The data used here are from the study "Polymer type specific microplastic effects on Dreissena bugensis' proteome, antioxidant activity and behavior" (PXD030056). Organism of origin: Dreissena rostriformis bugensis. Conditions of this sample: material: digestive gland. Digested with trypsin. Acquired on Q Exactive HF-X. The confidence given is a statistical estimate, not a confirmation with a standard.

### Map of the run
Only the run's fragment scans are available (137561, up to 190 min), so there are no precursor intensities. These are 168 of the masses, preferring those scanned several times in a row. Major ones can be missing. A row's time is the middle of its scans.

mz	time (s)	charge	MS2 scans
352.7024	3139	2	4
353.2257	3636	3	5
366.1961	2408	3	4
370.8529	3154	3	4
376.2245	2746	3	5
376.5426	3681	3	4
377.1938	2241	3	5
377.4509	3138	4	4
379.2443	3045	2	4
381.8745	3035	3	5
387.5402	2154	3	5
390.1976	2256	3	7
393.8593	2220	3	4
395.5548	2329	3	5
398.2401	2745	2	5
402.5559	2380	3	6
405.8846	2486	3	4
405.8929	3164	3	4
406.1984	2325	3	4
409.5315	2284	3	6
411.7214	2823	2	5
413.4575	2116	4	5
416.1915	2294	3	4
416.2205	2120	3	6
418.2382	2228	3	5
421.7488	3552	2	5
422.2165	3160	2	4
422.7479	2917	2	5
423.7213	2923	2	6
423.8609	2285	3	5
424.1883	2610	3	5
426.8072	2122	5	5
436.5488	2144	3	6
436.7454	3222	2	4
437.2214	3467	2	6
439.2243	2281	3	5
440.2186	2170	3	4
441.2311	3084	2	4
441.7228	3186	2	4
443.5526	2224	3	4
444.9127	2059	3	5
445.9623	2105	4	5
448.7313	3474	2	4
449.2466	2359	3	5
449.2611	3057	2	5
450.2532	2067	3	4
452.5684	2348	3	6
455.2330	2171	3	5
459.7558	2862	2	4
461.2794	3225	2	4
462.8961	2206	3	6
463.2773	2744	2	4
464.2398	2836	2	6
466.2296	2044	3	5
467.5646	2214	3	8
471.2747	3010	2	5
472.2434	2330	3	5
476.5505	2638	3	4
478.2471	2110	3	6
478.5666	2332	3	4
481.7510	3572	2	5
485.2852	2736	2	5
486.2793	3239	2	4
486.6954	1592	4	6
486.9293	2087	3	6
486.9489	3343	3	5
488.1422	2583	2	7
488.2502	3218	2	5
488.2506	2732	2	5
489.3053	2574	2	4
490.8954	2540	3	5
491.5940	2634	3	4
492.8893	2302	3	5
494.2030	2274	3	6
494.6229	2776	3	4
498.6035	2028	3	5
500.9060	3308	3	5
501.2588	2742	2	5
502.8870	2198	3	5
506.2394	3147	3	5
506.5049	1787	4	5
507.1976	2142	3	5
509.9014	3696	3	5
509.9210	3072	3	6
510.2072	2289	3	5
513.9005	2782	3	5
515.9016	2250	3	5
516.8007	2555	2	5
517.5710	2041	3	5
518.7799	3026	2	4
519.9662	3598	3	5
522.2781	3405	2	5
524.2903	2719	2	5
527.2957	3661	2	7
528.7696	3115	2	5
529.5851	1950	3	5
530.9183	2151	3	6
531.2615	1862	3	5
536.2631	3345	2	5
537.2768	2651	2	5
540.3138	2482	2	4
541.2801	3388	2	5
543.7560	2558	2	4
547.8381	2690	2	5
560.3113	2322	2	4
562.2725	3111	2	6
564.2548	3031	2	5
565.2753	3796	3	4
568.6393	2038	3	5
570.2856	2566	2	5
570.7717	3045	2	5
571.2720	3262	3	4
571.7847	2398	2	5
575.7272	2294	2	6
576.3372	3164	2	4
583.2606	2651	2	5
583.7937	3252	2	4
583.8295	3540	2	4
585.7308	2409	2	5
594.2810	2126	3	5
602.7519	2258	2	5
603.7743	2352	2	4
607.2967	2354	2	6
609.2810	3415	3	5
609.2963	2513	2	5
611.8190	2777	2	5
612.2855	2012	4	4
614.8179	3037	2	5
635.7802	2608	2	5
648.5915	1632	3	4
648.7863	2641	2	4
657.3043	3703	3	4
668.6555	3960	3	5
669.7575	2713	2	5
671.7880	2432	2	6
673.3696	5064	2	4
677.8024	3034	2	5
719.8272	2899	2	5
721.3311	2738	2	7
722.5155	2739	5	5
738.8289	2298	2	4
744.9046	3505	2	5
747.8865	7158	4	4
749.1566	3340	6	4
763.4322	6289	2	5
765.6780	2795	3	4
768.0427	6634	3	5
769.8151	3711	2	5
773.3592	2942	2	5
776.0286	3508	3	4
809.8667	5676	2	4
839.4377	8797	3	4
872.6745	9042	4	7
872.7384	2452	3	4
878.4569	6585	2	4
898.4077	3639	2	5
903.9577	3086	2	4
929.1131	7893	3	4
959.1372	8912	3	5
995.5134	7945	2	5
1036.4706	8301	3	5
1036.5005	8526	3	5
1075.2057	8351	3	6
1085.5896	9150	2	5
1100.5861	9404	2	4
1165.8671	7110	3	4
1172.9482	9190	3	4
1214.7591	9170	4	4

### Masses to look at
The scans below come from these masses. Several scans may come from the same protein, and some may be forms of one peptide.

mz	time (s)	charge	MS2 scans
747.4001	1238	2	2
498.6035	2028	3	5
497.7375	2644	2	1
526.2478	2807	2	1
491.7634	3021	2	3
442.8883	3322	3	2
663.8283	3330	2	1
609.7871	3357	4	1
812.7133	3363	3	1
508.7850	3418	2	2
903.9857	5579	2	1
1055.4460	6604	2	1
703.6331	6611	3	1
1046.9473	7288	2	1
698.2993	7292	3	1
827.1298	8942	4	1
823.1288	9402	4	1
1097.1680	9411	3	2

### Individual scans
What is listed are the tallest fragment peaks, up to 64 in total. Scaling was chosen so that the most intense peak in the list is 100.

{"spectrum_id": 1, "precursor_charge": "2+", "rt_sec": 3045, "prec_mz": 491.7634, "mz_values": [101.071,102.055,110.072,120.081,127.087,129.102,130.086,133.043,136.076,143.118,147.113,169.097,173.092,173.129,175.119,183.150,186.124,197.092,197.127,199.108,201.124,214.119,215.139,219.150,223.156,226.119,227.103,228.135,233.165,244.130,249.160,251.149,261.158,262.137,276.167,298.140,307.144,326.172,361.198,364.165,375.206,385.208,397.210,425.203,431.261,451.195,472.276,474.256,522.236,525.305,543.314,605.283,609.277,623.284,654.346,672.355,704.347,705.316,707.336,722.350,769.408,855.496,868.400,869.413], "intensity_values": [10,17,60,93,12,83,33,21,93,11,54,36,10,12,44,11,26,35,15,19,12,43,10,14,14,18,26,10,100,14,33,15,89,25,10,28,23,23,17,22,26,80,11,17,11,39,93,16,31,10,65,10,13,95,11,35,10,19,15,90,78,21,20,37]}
Possible sequences:
- VNPEAPLDK, 0.95
Ions assigned: 147.11 -> y1; 262.14 -> y2; 472.28 -> y4; 543.31 -> y5; 672.36 -> y6; 769.41 -> y7; 385.21 -> y7++; 214.12 -> b2; 129.10 -> y1-H2O; 130.09 -> y1-NH3; 244.13 -> y2-H2O; 525.31 -> y5-H2O; 654.35 -> y6-H2O; 197.09 -> b2-NH3; 186.12 -> a2; 298.14 -> internal-PEA; 326.17 -> internal-PLD; 397.21 -> internal-APLD; 102.06 -> Imm-E

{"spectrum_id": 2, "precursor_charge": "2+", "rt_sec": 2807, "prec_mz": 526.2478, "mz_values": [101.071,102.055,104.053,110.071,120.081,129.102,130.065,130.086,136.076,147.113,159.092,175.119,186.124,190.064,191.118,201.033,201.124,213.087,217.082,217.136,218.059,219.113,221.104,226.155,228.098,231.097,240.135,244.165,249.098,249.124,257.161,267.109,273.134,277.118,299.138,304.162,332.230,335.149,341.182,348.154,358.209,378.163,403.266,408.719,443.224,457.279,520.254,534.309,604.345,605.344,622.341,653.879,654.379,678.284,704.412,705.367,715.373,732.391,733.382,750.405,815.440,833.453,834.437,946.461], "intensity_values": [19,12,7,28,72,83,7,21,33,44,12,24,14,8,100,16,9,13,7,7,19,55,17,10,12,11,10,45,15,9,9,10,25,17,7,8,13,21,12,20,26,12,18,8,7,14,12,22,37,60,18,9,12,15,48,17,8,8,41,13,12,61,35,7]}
Possible sequences:
- GC(+57.02)TEFVNPK, 0.99
Ions assigned: 147.11 -> y1; 244.17 -> y2; 358.21 -> y3; 457.28 -> y4; 604.35 -> y5; 733.38 -> y6; 834.44 -> y7; 218.06 -> b2; 129.10 -> y1-H2O; 130.09 -> y1-NH3; 226.16 -> y2-H2O; 341.18 -> y3-NH3; 715.37 -> y6-H2O; 408.72 -> y7-H2O++; 190.06 -> a2; 378.16 -> internal-TEF; 102.06 -> Imm-E; 120.08 -> Imm-F

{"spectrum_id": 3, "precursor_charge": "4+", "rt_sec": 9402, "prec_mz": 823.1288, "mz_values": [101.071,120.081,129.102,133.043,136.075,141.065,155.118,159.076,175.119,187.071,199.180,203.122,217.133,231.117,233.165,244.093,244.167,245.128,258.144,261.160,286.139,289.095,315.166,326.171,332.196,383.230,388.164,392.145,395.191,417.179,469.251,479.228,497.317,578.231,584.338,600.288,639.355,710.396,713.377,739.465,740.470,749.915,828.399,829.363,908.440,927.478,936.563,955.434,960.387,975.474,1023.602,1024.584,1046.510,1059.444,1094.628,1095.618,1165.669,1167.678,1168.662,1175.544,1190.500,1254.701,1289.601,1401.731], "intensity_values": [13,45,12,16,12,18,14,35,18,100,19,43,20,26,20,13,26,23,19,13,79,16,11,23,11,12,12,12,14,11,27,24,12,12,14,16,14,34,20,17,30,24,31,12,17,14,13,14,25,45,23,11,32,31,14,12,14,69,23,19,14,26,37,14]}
Possible sequences:
- GEVMVDEFVSHNM(+15.99)PLGEINEAFDLMHQGK, 0.85
Ions assigned: 332.20 -> y3; 469.25 -> y4; 600.29 -> y5; 713.38 -> y6; 828.40 -> y7; 975.47 -> y8; 1046.51 -> y9; 1175.54 -> y10; 1289.60 -> y11; 187.07 -> b2; 286.14 -> b3; 417.18 -> b4; 129.10 -> y1-H2O; 315.17 -> y3-NH3; 479.23 -> y8-H2O++; 159.08 -> a2; 258.14 -> a3; 392.15 -> internal-DEF; 101.07 -> Imm-Q; 120.08 -> Imm-F

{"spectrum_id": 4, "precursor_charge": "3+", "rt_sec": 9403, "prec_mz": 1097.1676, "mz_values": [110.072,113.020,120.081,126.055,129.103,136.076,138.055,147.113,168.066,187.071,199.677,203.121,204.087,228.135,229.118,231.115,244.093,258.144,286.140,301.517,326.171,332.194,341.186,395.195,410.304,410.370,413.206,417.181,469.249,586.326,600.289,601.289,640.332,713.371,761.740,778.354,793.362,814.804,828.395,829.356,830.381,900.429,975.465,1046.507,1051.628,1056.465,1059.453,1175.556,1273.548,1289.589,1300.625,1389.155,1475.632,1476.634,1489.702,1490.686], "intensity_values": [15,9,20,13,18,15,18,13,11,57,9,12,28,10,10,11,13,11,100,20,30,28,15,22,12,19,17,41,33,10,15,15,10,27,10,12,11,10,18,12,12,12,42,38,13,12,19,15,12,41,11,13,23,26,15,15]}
Same neutral mass as scan 3, at another charge and at about the same time. The peaks in common include that scan's y4, y5, y6, y7, y8, y9, y10 and y11.
Possible sequences:
- GEVMVDEFVSHNM(+15.99)PLGEINEAFDLMHQGK, 0.90
Ions assigned: 147.11 -> y1; 332.19 -> y3; 469.25 -> y4; 600.29 -> y5; 713.37 -> y6; 828.40 -> y7; 975.47 -> y8; 1046.51 -> y9; 1175.56 -> y10; 1289.59 -> y11; 187.07 -> b2; 286.14 -> b3; 417.18 -> b4; 129.10 -> y1-H2O; 258.14 -> a3; 203.12 -> internal-VM-CO; 228.14 -> internal-IN; 229.12 -> internal-EV; 231.12 -> internal-VM; 244.09 -> internal-NE; 110.07 -> Imm-H; 120.08 -> Imm-F

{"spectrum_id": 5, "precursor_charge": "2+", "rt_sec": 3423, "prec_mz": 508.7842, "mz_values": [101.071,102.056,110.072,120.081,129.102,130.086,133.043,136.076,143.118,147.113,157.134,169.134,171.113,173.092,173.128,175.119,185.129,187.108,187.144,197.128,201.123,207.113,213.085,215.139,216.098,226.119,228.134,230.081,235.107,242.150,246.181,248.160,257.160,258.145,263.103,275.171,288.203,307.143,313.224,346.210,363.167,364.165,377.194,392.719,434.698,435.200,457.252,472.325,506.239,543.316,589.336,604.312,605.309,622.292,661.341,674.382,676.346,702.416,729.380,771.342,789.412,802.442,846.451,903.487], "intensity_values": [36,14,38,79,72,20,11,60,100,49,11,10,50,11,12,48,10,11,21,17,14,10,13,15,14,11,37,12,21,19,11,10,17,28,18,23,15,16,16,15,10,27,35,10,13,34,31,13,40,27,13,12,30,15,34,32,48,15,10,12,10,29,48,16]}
Possible sequences:
- AVGLAVAAGC(+57.02)K, 0.99
Ions assigned: 147.11 -> y1; 307.14 -> y2; 364.17 -> y3; 435.20 -> y4; 506.24 -> y5; 605.31 -> y6; 676.35 -> y7; 846.45 -> y9; 171.11 -> b2; 228.13 -> b3; 129.10 -> y1-H2O; 130.09 -> y1-NH3; 143.12 -> a2; 242.15 -> internal-GLA; 133.04 -> Imm-C(cam)

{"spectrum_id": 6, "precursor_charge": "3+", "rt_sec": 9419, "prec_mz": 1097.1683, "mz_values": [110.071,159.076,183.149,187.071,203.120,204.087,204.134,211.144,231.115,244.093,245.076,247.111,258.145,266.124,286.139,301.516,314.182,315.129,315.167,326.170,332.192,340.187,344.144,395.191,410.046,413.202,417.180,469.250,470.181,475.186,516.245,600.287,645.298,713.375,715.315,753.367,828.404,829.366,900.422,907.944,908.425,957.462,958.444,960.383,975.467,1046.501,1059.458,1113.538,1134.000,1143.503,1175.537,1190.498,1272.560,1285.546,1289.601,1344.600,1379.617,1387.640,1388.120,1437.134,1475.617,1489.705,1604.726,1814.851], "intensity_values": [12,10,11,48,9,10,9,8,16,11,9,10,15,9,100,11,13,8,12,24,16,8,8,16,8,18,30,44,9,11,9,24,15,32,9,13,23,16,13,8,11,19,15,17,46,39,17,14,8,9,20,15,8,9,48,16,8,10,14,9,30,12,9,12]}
The same precursor as scan 4 and at about the same time. The peaks in common include that scan's y4, y5, y6, y7, y8, y9, y10 and y11.
Possible sequences:
- GEVMVDEFVSHNM(+15.99)PLGEINEAFDLMHQGK, 0.75
- GEVMVDEFVSHNMP(+15.99)LGEINEAFDLMHQGK, 0.25
The peaks do not settle the modification site.
Ions assigned under the best match: 204.13 -> y2; 332.19 -> y3; 469.25 -> y4; 600.29 -> y5; 713.38 -> y6; 828.40 -> y7; 975.47 -> y8; 1046.50 -> y9; 1175.54 -> y10; 1289.60 -> y11; 645.30 -> y11++; 1387.64 -> y24++; 187.07 -> b2; 286.14 -> b3; 417.18 -> b4; 516.25 -> b5; 1344.60 -> b12; 314.18 -> y3-H2O; 315.17 -> y3-NH3; 957.46 -> y8-H2O; 958.44 -> y8-NH3; 1272.56 -> y11-NH3; 1134.00 -> y20-NH3++; 159.08 -> a2; 258.15 -> a3; 183.15 -> internal-PL-CO; 203.12 -> internal-VM-CO; 211.14 -> internal-PL; 231.12 -> internal-VM; 244.09 -> internal-NE; 245.08 -> internal-DE; 266.12 -> internal-HQ; 315.13 -> internal-NEA; 344.14 -> internal-VDE; 475.19 -> internal-MVDE; 110.07 -> Imm-H

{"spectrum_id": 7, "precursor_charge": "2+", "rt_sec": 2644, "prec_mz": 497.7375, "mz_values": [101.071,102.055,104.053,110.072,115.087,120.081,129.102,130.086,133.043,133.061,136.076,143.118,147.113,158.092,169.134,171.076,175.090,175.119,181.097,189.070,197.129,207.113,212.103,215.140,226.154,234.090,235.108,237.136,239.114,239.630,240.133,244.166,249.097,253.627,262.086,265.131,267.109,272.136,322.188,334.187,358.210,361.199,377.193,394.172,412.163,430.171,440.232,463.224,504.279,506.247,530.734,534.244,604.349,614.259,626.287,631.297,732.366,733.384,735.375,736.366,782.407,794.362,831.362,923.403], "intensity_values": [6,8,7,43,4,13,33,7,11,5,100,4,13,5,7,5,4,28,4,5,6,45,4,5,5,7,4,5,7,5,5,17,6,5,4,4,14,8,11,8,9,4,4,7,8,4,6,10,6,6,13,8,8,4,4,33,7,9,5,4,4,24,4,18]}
Against scan 2, this peptide measures about 57.02 Da lighter. Recurring here: that scan's y1, y2, y3, y5 and y6.
Possible sequences:
- C(+57.02)TEFVNPK, 0.80
Ions assigned: 147.11 -> y1; 244.17 -> y2; 358.21 -> y3; 604.35 -> y5; 733.38 -> y6; 262.09 -> b2; 129.10 -> y1-H2O; 130.09 -> y1-NH3; 226.15 -> y2-H2O; 133.04 -> a1; 234.09 -> a2; 102.06 -> Imm-E; 120.08 -> Imm-F

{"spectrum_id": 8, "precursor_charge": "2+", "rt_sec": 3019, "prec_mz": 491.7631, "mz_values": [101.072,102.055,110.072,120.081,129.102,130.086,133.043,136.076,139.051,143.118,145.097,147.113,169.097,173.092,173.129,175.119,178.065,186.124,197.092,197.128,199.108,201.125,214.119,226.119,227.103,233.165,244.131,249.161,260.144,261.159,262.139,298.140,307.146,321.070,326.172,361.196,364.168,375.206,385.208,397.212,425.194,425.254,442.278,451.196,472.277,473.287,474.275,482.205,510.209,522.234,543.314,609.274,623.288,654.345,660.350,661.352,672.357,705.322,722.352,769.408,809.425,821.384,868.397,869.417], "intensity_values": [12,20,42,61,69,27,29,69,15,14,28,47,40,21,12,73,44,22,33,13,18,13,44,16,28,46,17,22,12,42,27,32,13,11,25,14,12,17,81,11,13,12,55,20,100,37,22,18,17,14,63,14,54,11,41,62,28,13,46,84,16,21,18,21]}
Same precursor as scan 1 and at about the same time. Recurring here: scan 1's b2, y1, y2, y4, y5, y6, y7 and y7++.
Possible sequences:
- VNPEAPLDK, 0.95
Ions assigned: 147.11 -> y1; 262.14 -> y2; 472.28 -> y4; 543.31 -> y5; 672.36 -> y6; 769.41 -> y7; 385.21 -> y7++; 214.12 -> b2; 129.10 -> y1-H2O; 130.09 -> y1-NH3; 244.13 -> y2-H2O; 654.35 -> y6-H2O; 197.09 -> b2-NH3; 186.12 -> a2; 298.14 -> internal-PEA; 326.17 -> internal-PLD; 102.06 -> Imm-E

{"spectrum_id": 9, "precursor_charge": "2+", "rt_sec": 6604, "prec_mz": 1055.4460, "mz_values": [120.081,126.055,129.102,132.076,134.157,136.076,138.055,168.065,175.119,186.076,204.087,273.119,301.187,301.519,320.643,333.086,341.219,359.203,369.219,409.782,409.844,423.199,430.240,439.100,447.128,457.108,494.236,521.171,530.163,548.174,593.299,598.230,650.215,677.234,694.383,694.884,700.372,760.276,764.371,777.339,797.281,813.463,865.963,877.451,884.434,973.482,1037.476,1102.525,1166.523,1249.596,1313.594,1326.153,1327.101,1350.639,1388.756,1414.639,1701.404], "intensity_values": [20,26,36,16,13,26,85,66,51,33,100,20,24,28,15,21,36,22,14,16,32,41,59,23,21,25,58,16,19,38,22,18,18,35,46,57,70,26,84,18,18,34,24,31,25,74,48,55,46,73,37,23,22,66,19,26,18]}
Possible sequences:
- TGGGC(+57.02)DFTFEC(+57.02)IGNVATM(+15.99)R isolated at M+1, 0.99
Ions assigned: 175.12 -> y1; 423.20 -> y3; 494.24 -> y4; 593.30 -> y5; 764.37 -> y7; 877.45 -> y8; 1037.48 -> y9; 1166.52 -> y10; 1313.59 -> y11; 1414.64 -> y12; 273.12 -> b4; 548.17 -> b6; 359.20 -> y3-CH4SO; 430.24 -> y4-CH4SO; 700.37 -> y7-CH4SO; 973.48 -> y9-CH4SO; 1102.53 -> y10-CH4SO; 1249.60 -> y11-CH4SO; 1350.64 -> y12-CH4SO; 530.16 -> b6-H2O; 677.23 -> b7-H2O; 333.09 -> internal-GC(+57.02)D; 120.08 -> Imm-F

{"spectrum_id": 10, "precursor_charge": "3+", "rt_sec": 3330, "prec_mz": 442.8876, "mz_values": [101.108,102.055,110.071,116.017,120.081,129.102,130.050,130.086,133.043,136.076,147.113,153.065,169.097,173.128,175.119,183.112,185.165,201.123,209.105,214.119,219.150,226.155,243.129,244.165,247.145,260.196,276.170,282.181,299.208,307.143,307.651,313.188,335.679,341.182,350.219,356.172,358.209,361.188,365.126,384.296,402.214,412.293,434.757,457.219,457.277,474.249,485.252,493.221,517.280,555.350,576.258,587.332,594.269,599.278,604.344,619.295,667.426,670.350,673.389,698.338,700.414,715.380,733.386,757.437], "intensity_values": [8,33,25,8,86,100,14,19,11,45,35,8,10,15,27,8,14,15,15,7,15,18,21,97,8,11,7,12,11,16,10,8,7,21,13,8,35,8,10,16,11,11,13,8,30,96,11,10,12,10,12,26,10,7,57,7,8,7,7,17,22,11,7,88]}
Relative to scan 2, the neutral mass is about 275.16 Da heavier. Recurring here: that scan's y1, y2, y3, y4, y5 and y6. Moved by the same mass: that scan's b2 to 493.22 (b4 here).
Possible sequences:
- KFGC(+57.02)TEFVNPK, 0.99
Ions assigned: 147.11 -> y1; 244.17 -> y2; 358.21 -> y3; 457.28 -> y4; 604.34 -> y5; 733.39 -> y6; 276.17 -> b2; 493.22 -> b4; 594.27 -> b5; 129.10 -> y1-H2O; 130.09 -> y1-NH3; 226.16 -> y2-H2O; 341.18 -> y3-NH3; 715.38 -> y6-H2O; 576.26 -> b5-H2O; 101.11 -> a1; 361.19 -> internal-FVN; 365.13 -> internal-FGC(+57.02); 102.06 -> Imm-E; 120.08 -> Imm-F; 133.04 -> Imm-C(cam)
Likely co-fragmented peptide: KGLIPAMR, charge 2, m/z 443.27; its peaks: 175.12 -> y1; 299.21 -> b3; 412.29 -> b4; 474.25 -> y4; 587.33 -> y5; 700.41 -> y6; 757.44 -> y7

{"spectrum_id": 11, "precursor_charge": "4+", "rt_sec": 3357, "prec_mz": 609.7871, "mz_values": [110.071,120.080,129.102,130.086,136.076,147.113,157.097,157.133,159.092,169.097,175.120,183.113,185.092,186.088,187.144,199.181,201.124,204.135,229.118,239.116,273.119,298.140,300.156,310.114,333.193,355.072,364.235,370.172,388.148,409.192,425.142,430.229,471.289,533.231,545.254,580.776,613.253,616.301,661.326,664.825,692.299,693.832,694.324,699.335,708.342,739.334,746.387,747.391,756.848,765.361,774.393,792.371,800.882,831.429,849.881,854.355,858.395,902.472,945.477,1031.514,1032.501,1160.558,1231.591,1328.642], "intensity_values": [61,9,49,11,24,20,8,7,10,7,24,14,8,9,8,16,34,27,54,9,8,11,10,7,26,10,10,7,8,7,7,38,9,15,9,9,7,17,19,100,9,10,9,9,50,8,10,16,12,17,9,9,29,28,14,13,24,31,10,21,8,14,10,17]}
Possible sequences:
- ILHTGVC(+57.02)HTDAYTLDGHDPEGK, 0.90
Ions assigned: 147.11 -> y1; 204.14 -> y2; 430.23 -> y4; 545.25 -> y5; 739.33 -> y7; 370.17 -> y7++; 854.36 -> y8; 364.24 -> b3; 129.10 -> y1-H2O; 130.09 -> y1-NH3; 199.18 -> a2; 310.11 -> internal-DGH; 425.14 -> internal-DGHD; 110.07 -> Imm-H; 136.08 -> Imm-Y
Likely co-fragmented peptide: IDANSPAEEAGLKENDR, charge 3, m/z 610.29; its peaks: 175.12 -> y1; 229.12 -> b2; 300.16 -> b3; 533.23 -> y4; 661.33 -> y5; 831.43 -> y7; 902.47 -> y8; 1031.51 -> y9; 1160.56 -> y10; 1231.59 -> y11; 1328.64 -> y12

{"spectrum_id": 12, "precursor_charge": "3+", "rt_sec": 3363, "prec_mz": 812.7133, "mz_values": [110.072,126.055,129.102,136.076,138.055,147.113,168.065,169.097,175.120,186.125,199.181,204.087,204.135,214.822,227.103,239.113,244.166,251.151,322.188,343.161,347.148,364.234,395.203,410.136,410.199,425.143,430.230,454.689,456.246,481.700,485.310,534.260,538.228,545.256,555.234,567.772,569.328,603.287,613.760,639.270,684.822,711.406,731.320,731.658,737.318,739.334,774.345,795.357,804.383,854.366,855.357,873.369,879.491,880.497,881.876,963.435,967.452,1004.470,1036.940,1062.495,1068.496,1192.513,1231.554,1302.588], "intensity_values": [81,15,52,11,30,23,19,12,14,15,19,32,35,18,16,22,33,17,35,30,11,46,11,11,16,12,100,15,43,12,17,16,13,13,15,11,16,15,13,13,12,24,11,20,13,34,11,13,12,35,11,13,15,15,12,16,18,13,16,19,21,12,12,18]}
Same neutral mass as scan 11, at another charge and at about the same time. Shared peaks include scan 11's b3, y1, y2, y4, y5, y7 and y8.
Possible sequences:
- ILHTGVC(+57.02)HTDAYTLDGHDPEGK, 0.99
Ions assigned: 147.11 -> y1; 204.14 -> y2; 430.23 -> y4; 545.26 -> y5; 739.33 -> y7; 854.37 -> y8; 967.45 -> y9; 1068.50 -> y10; 1231.55 -> y11; 1302.59 -> y12; 1036.94 -> y19++; 364.23 -> b3; 567.77 -> b10++; 603.29 -> b11++; 684.82 -> b12++; 129.10 -> y1-H2O; 186.13 -> y2-H2O; 199.18 -> a2; 395.20 -> internal-HTGV; 425.14 -> internal-DGHD; 110.07 -> Imm-H; 136.08 -> Imm-Y

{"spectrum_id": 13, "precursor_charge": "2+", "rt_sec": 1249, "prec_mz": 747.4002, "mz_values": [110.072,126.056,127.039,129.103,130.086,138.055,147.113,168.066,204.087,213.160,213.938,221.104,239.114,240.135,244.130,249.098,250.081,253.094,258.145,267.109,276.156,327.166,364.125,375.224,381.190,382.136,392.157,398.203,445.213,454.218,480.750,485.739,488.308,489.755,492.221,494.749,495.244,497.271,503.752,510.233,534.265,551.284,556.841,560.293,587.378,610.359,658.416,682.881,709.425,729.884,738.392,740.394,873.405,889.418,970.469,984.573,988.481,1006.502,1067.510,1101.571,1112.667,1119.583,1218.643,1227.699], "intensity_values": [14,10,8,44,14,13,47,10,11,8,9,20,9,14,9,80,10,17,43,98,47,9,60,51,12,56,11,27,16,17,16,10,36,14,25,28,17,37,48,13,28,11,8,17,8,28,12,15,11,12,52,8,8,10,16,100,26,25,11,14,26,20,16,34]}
Possible sequences:
- EHDKPTQAVIVEK, 0.99
Ions assigned: 147.11 -> y1; 276.16 -> y2; 375.22 -> y3; 488.31 -> y4; 587.38 -> y5; 658.42 -> y6; 984.57 -> y9; 1112.67 -> y10; 556.84 -> y10++; 1227.70 -> y11; 682.88 -> y12++; 267.11 -> b2; 382.14 -> b3; 510.23 -> b4; 454.22 -> b8++; 1006.50 -> b9; 503.75 -> b9++; 1119.58 -> b10; 560.29 -> b10++; 1218.64 -> b11; 129.10 -> y1-H2O; 130.09 -> y1-NH3; 258.15 -> y2-H2O; 249.10 -> b2-H2O; 364.13 -> b3-H2O; 492.22 -> b4-H2O; 889.42 -> b8-H2O; 445.21 -> b8-H2O++; 988.48 -> b9-H2O; 494.75 -> b9-H2O++; 495.24 -> b9-NH3++; 1101.57 -> b10-H2O; 551.28 -> b10-H2O++; 239.11 -> a2; 738.39 -> precursor-H2O++; 213.16 -> internal-VI; 244.13 -> internal-DK; 253.09 -> internal-HD; 327.17 -> internal-PTQ; 381.19 -> internal-HDK; 398.20 -> internal-PTQA; 497.27 -> internal-PTQAV; 610.36 -> internal-PTQAVI; 110.07 -> Imm-H

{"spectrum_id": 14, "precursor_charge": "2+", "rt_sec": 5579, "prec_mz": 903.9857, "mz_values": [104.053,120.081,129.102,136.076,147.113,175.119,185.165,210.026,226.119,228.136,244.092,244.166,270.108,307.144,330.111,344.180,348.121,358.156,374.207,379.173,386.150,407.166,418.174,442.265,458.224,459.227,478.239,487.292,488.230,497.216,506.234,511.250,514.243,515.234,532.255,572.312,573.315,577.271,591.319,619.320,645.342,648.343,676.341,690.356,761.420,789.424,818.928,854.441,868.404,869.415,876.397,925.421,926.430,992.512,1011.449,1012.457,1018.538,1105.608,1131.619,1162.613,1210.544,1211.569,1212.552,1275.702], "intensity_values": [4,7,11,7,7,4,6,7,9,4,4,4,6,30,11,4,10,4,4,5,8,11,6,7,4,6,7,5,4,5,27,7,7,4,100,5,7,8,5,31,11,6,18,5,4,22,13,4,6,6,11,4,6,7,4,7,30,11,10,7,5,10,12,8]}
Possible sequences:
- VAPGDHVIPLYIPQC(+57.02)K, 0.99
Ions assigned: 147.11 -> y1; 307.14 -> y2; 532.26 -> y4; 645.34 -> y5; 1018.54 -> y8; 1131.62 -> y9; 818.93 -> y14++; 854.44 -> y15++; 577.27 -> b6; 676.34 -> b7; 789.42 -> b8; 1162.61 -> b11; 1275.70 -> b12; 129.10 -> y1-H2O; 418.17 -> y3-NH3; 514.24 -> y4-H2O; 515.23 -> y4-NH3; 648.34 -> a7; 226.12 -> internal-PQ; 270.11 -> internal-PGD; 374.21 -> internal-PLY; 386.15 -> internal-PQC(+57.02); 407.17 -> internal-PGDH; 487.29 -> internal-IPLY; 506.23 -> internal-PGDHV; 619.32 -> internal-PGDHVI; 136.08 -> Imm-Y

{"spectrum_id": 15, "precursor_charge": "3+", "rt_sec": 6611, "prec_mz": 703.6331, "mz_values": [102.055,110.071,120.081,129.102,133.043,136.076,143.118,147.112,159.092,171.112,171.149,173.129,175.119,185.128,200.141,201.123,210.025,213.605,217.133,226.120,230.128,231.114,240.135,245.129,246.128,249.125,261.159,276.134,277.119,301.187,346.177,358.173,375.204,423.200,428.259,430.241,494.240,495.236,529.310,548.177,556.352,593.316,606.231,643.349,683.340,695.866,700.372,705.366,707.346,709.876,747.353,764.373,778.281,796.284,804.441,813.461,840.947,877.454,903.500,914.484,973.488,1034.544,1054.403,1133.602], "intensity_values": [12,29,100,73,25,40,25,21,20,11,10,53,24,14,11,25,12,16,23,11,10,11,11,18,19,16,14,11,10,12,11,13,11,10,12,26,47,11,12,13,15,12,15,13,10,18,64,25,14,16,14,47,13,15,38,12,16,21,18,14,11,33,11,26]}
Possible sequences:
- TGGGC(+57.02)DFTFEC(+57.02)IGNVATM(+15.99)R, 0.99
Ions assigned: 175.12 -> y1; 423.20 -> y3; 494.24 -> y4; 707.35 -> y6; 764.37 -> y7; 877.45 -> y8; 548.18 -> b6; 796.28 -> b8; 430.24 -> y4-CH4SO; 529.31 -> y5-CH4SO; 643.35 -> y6-CH4SO; 700.37 -> y7-CH4SO; 747.35 -> y7-NH3; 813.46 -> y8-CH4SO; 973.49 -> y9-CH4SO; 778.28 -> b8-H2O; 1054.40 -> b10-H2O; 102.06 -> Imm-E; 120.08 -> Imm-F; 133.04 -> Imm-C(cam)

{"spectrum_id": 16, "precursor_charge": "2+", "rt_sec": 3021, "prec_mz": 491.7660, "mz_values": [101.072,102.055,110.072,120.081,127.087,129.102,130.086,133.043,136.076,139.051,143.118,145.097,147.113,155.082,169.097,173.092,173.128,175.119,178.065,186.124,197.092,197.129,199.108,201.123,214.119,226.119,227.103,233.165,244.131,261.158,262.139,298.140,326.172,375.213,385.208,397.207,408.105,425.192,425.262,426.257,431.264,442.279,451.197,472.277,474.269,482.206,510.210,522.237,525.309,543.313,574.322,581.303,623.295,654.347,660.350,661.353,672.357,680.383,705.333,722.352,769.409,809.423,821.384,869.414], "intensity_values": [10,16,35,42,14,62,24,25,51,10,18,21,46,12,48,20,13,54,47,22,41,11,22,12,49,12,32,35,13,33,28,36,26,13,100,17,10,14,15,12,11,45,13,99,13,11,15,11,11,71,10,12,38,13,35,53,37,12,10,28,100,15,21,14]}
Same precursor as scan 1 and at about the same time. The peaks in common include scan 1's b2, y1, y2, y4, y5, y6, y7 and y7++.
Possible sequences:
- VNPEAPLDK, 0.95
Ions assigned: 147.11 -> y1; 262.14 -> y2; 472.28 -> y4; 543.31 -> y5; 672.36 -> y6; 769.41 -> y7; 385.21 -> y7++; 214.12 -> b2; 129.10 -> y1-H2O; 130.09 -> y1-NH3; 244.13 -> y2-H2O; 525.31 -> y5-H2O; 654.35 -> y6-H2O; 197.09 -> b2-NH3; 186.12 -> a2; 298.14 -> internal-PEA; 326.17 -> internal-PLD; 397.21 -> internal-APLD; 102.06 -> Imm-E

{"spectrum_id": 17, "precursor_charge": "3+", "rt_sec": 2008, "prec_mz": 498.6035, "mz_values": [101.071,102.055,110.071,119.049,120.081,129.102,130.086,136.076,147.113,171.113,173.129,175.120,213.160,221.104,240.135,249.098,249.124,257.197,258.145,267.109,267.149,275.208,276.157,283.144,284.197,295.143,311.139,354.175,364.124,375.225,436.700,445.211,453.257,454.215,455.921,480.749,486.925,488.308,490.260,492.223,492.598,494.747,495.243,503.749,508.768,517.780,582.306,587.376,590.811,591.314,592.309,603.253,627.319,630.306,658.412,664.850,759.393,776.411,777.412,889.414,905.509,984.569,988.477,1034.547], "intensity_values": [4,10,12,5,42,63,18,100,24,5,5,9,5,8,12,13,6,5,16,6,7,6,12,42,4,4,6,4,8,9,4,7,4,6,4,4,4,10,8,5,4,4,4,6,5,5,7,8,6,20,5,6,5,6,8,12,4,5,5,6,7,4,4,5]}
The same neutral mass as scan 13, in a different charge state, but 13 min later. Shared peaks include that scan's b9++, y1, y2, y3, y4, y5, y6 and y9.
Possible sequences:
- EHDKPTQAVIVEK, 0.99
Ions assigned: 147.11 -> y1; 276.16 -> y2; 375.23 -> y3; 488.31 -> y4; 587.38 -> y5; 658.41 -> y6; 984.57 -> y9; 267.11 -> b2; 454.22 -> b8++; 503.75 -> b9++; 129.10 -> y1-H2O; 130.09 -> y1-NH3; 258.15 -> y2-H2O; 249.10 -> b2-H2O; 364.12 -> b3-H2O; 492.22 -> b4-H2O; 295.14 -> b5-H2O++; 889.41 -> b8-H2O; 445.21 -> b8-H2O++; 988.48 -> b9-H2O; 494.75 -> b9-H2O++; 495.24 -> b9-NH3++; 102.06 -> a1; 492.60 -> precursor-H2O+++; 284.20 -> internal-AVI; 101.07 -> Imm-Q; 110.07 -> Imm-H

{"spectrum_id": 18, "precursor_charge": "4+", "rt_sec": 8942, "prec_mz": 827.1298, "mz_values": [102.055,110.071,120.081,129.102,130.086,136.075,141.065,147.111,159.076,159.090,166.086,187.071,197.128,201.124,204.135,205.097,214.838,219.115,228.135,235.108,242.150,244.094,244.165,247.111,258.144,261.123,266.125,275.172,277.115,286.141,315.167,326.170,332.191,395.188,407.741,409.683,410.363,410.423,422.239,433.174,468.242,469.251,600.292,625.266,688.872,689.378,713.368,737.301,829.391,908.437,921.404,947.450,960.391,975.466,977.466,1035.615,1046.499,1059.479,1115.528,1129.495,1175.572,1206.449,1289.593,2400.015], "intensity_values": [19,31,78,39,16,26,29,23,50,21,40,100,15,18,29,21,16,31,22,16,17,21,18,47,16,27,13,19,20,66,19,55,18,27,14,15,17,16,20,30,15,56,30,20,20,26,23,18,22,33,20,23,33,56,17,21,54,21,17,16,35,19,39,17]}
Relative to scan 3, this peptide measures about 16.00 Da heavier. Shared peaks include scan 3's b3, y3, y4, y5, y6, y8, y9 and y11. Moved by the same mass: that scan's b4 to 433.17.
Possible sequences:
- GEVM(+15.99)VDEFVSHNM(+15.99)PLGEINEAFDLMHQGK, 0.90
Ions assigned: 147.11 -> y1; 204.14 -> y2; 332.19 -> y3; 469.25 -> y4; 600.29 -> y5; 713.37 -> y6; 975.47 -> y8; 1046.50 -> y9; 1175.57 -> y10; 1289.59 -> y11; 187.07 -> b2; 286.14 -> b3; 433.17 -> b4; 129.10 -> y1-H2O; 130.09 -> y1-NH3; 315.17 -> y3-NH3; 468.24 -> b5-CH4SO; 159.08 -> a2; 258.14 -> a3; 219.12 -> internal-VM(+15.99)-CO; 228.14 -> internal-IN; 244.09 -> internal-NE; 247.11 -> internal-VM(+15.99); 266.13 -> internal-HQ; 277.12 -> internal-EF; 102.06 -> Imm-E; 110.07 -> Imm-H; 120.08 -> Imm-F

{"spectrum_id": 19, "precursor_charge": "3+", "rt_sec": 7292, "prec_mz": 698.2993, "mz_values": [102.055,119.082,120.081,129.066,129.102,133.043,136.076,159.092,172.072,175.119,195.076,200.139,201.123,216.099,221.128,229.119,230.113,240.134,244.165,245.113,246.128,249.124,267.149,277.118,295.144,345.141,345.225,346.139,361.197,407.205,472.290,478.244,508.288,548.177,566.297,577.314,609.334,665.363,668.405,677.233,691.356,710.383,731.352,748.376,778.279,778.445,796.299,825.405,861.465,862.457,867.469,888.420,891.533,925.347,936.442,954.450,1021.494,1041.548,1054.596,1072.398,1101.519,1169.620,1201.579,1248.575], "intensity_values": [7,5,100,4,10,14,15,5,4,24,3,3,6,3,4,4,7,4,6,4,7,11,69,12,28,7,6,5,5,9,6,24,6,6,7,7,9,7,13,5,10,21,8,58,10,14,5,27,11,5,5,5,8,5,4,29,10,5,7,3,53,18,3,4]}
Compared with scan 15, the neutral mass is about 16.00 Da lighter. The peaks in common include scan 15's b6, b8 and y1. Moved by the same mass: that scan's y3 to 407.21, y4 to 478.24, y6 to 691.36, y7 to 748.38, y8 to 861.47.
Possible sequences:
- TGGGC(+57.02)DFTFEC(+57.02)IGNVATMR, 0.99
Ions assigned: 175.12 -> y1; 407.21 -> y3; 478.24 -> y4; 577.31 -> y5; 691.36 -> y6; 748.38 -> y7; 861.47 -> y8; 1021.49 -> y9; 216.10 -> b3; 548.18 -> b6; 796.30 -> b8; 1072.40 -> b10; 731.35 -> y7-NH3; 677.23 -> b7-H2O; 778.28 -> b8-H2O; 925.35 -> b9-H2O; 172.07 -> internal-GGG; 102.06 -> Imm-E; 120.08 -> Imm-F; 133.04 -> Imm-C(cam)

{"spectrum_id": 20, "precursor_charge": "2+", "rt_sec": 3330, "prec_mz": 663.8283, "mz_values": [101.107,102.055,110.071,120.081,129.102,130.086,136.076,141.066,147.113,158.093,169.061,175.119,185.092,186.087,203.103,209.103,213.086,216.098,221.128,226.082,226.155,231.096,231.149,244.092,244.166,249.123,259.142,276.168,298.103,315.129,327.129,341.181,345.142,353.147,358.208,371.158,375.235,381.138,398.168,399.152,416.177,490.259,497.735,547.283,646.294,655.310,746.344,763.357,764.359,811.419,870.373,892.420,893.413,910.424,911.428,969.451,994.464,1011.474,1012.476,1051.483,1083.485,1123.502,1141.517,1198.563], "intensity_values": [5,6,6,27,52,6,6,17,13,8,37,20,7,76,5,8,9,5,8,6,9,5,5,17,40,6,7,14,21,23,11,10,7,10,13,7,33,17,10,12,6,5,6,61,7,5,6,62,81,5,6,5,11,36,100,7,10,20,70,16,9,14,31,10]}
Same neutral mass as scan 10, at another charge and at about the same time. Recurring here: that scan's b2, y1, y2 and y3.
Possible sequences:
- KFGC(+57.02)TEFVNPK, 0.99
Ions assigned: 147.11 -> y1; 244.17 -> y2; 358.21 -> y3; 994.46 -> y8; 497.74 -> y8++; 1051.48 -> y9; 1198.56 -> y10; 276.17 -> b2; 870.37 -> b7; 969.45 -> b8; 1083.49 -> b9; 129.10 -> y1-H2O; 130.09 -> y1-NH3; 226.16 -> y2-H2O; 341.18 -> y3-NH3; 259.14 -> b2-NH3; 101.11 -> a1; 655.31 -> precursor-NH3++; 102.06 -> Imm-E; 120.08 -> Imm-F
Likely co-fragmented peptide: ANETFTDGDVTR, charge 2, m/z 663.30; its peaks: 175.12 -> y1; 186.09 -> b2; 315.13 -> b3; 375.24 -> y3; 416.18 -> b4; 490.26 -> y4; 547.28 -> y5; 763.36 -> y7; 910.42 -> y8; 1011.47 -> y9

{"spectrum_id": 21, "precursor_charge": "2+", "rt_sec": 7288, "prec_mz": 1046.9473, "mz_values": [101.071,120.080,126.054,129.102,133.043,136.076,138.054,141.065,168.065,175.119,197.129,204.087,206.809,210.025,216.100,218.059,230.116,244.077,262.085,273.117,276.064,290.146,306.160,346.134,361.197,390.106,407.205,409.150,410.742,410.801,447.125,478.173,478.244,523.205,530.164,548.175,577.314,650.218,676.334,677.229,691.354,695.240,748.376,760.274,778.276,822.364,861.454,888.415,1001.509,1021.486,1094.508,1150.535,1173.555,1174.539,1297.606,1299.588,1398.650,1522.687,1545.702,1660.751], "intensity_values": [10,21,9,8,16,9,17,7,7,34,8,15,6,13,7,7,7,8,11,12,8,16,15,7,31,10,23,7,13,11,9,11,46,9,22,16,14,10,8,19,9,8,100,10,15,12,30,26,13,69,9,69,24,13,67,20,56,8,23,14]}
The same neutral mass as scan 19, at another charge and at about the same time. Shared peaks include that scan's y1, y3, y4, y5, y6, y7, y8 and y9.
Possible sequences:
- TGGGC(+57.02)DFTFEC(+57.02)IGNVATMR, 0.99
Ions assigned: 175.12 -> y1; 306.16 -> y2; 407.21 -> y3; 478.24 -> y4; 577.31 -> y5; 691.35 -> y6; 748.38 -> y7; 861.45 -> y8; 1021.49 -> y9; 1150.54 -> y10; 1297.61 -> y11; 1398.65 -> y12; 1545.70 -> y13; 1660.75 -> y14; 216.10 -> b3; 273.12 -> b4; 548.18 -> b6; 695.24 -> b7; 822.36 -> y14-NH3++; 141.07 -> b2-H2O; 530.16 -> b6-H2O; 677.23 -> b7-H2O; 778.28 -> b8-H2O; 218.06 -> internal-GC(+57.02); 276.06 -> internal-C(+57.02)D; 390.11 -> internal-GGC(+57.02)D; 120.08 -> Imm-F; 133.04 -> Imm-C(cam)

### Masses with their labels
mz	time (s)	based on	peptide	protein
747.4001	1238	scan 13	EHDKPTQAVIVEK	S-(hydroxymethyl)glutathione dehydrogenase (A0A9D4M778)
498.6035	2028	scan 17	EHDKPTQAVIVEK	S-(hydroxymethyl)glutathione dehydrogenase (A0A9D4M778)
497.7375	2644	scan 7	C(+57.02)TEFVNPK (uncertain)	S-(hydroxymethyl)glutathione dehydrogenase (A0A9D4M778), if the peptide is right
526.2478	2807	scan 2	GC(+57.02)TEFVNPK	S-(hydroxymethyl)glutathione dehydrogenase (A0A9D4M778)
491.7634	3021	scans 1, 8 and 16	VNPEAPLDK	S-(hydroxymethyl)glutathione dehydrogenase (A0A9D4M778)
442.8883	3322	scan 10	KFGC(+57.02)TEFVNPK	S-(hydroxymethyl)glutathione dehydrogenase (A0A9D4M778)
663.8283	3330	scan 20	KFGC(+57.02)TEFVNPK	S-(hydroxymethyl)glutathione dehydrogenase (A0A9D4M778)
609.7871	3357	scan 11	ILHTGVC(+57.02)HTDAYTLDGHDPEGK	S-(hydroxymethyl)glutathione dehydrogenase (A0A9D4M778)
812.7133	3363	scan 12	ILHTGVC(+57.02)HTDAYTLDGHDPEGK	S-(hydroxymethyl)glutathione dehydrogenase (A0A9D4M778)
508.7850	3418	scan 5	AVGLAVAAGC(+57.02)K	S-(hydroxymethyl)glutathione dehydrogenase (A0A9D4M778)
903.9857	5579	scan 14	VAPGDHVIPLYIPQC(+57.02)K	S-(hydroxymethyl)glutathione dehydrogenase (A0A9D4M778)
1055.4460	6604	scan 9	TGGGC(+57.02)DFTFEC(+57.02)IGNVATM(+15.99)R isolated at M+1	S-(hydroxymethyl)glutathione dehydrogenase (A0A9D4M778)
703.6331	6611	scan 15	TGGGC(+57.02)DFTFEC(+57.02)IGNVATM(+15.99)R	S-(hydroxymethyl)glutathione dehydrogenase (A0A9D4M778)
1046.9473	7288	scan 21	TGGGC(+57.02)DFTFEC(+57.02)IGNVATMR	S-(hydroxymethyl)glutathione dehydrogenase (A0A9D4M778)
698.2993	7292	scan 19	TGGGC(+57.02)DFTFEC(+57.02)IGNVATMR	S-(hydroxymethyl)glutathione dehydrogenase (A0A9D4M778)
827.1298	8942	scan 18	GEVM(+15.99)VDEFVSHNM(+15.99)PLGEINEAFDLMHQGK	S-(hydroxymethyl)glutathione dehydrogenase (A0A9D4M778)
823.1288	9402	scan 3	GEVMVDEFVSHNM(+15.99)PLGEINEAFDLMHQGK	S-(hydroxymethyl)glutathione dehydrogenase (A0A9D4M778)
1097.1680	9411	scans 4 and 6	GEVMVDEFVSHNM(+15.99)PLGEINEAFDLMHQGK	S-(hydroxymethyl)glutathione dehydrogenase (A0A9D4M778)

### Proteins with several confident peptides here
- Scans 1, 2, 3, 4, 5, 6, 8, 9, 10, 11, 12, 13, 14, 15, 16, 17, 18, 19, 20 and 21: 9 peptides of S-(hydroxymethyl)glutathione dehydrogenase (DPMN_032745, A0A9D4M778, Dreissena polymorpha). These scans cover residues 41-62, 85-100, 162-170, 204-214, 236-278 and 340-368 of its 377 residues. Scan 7 may belong here too.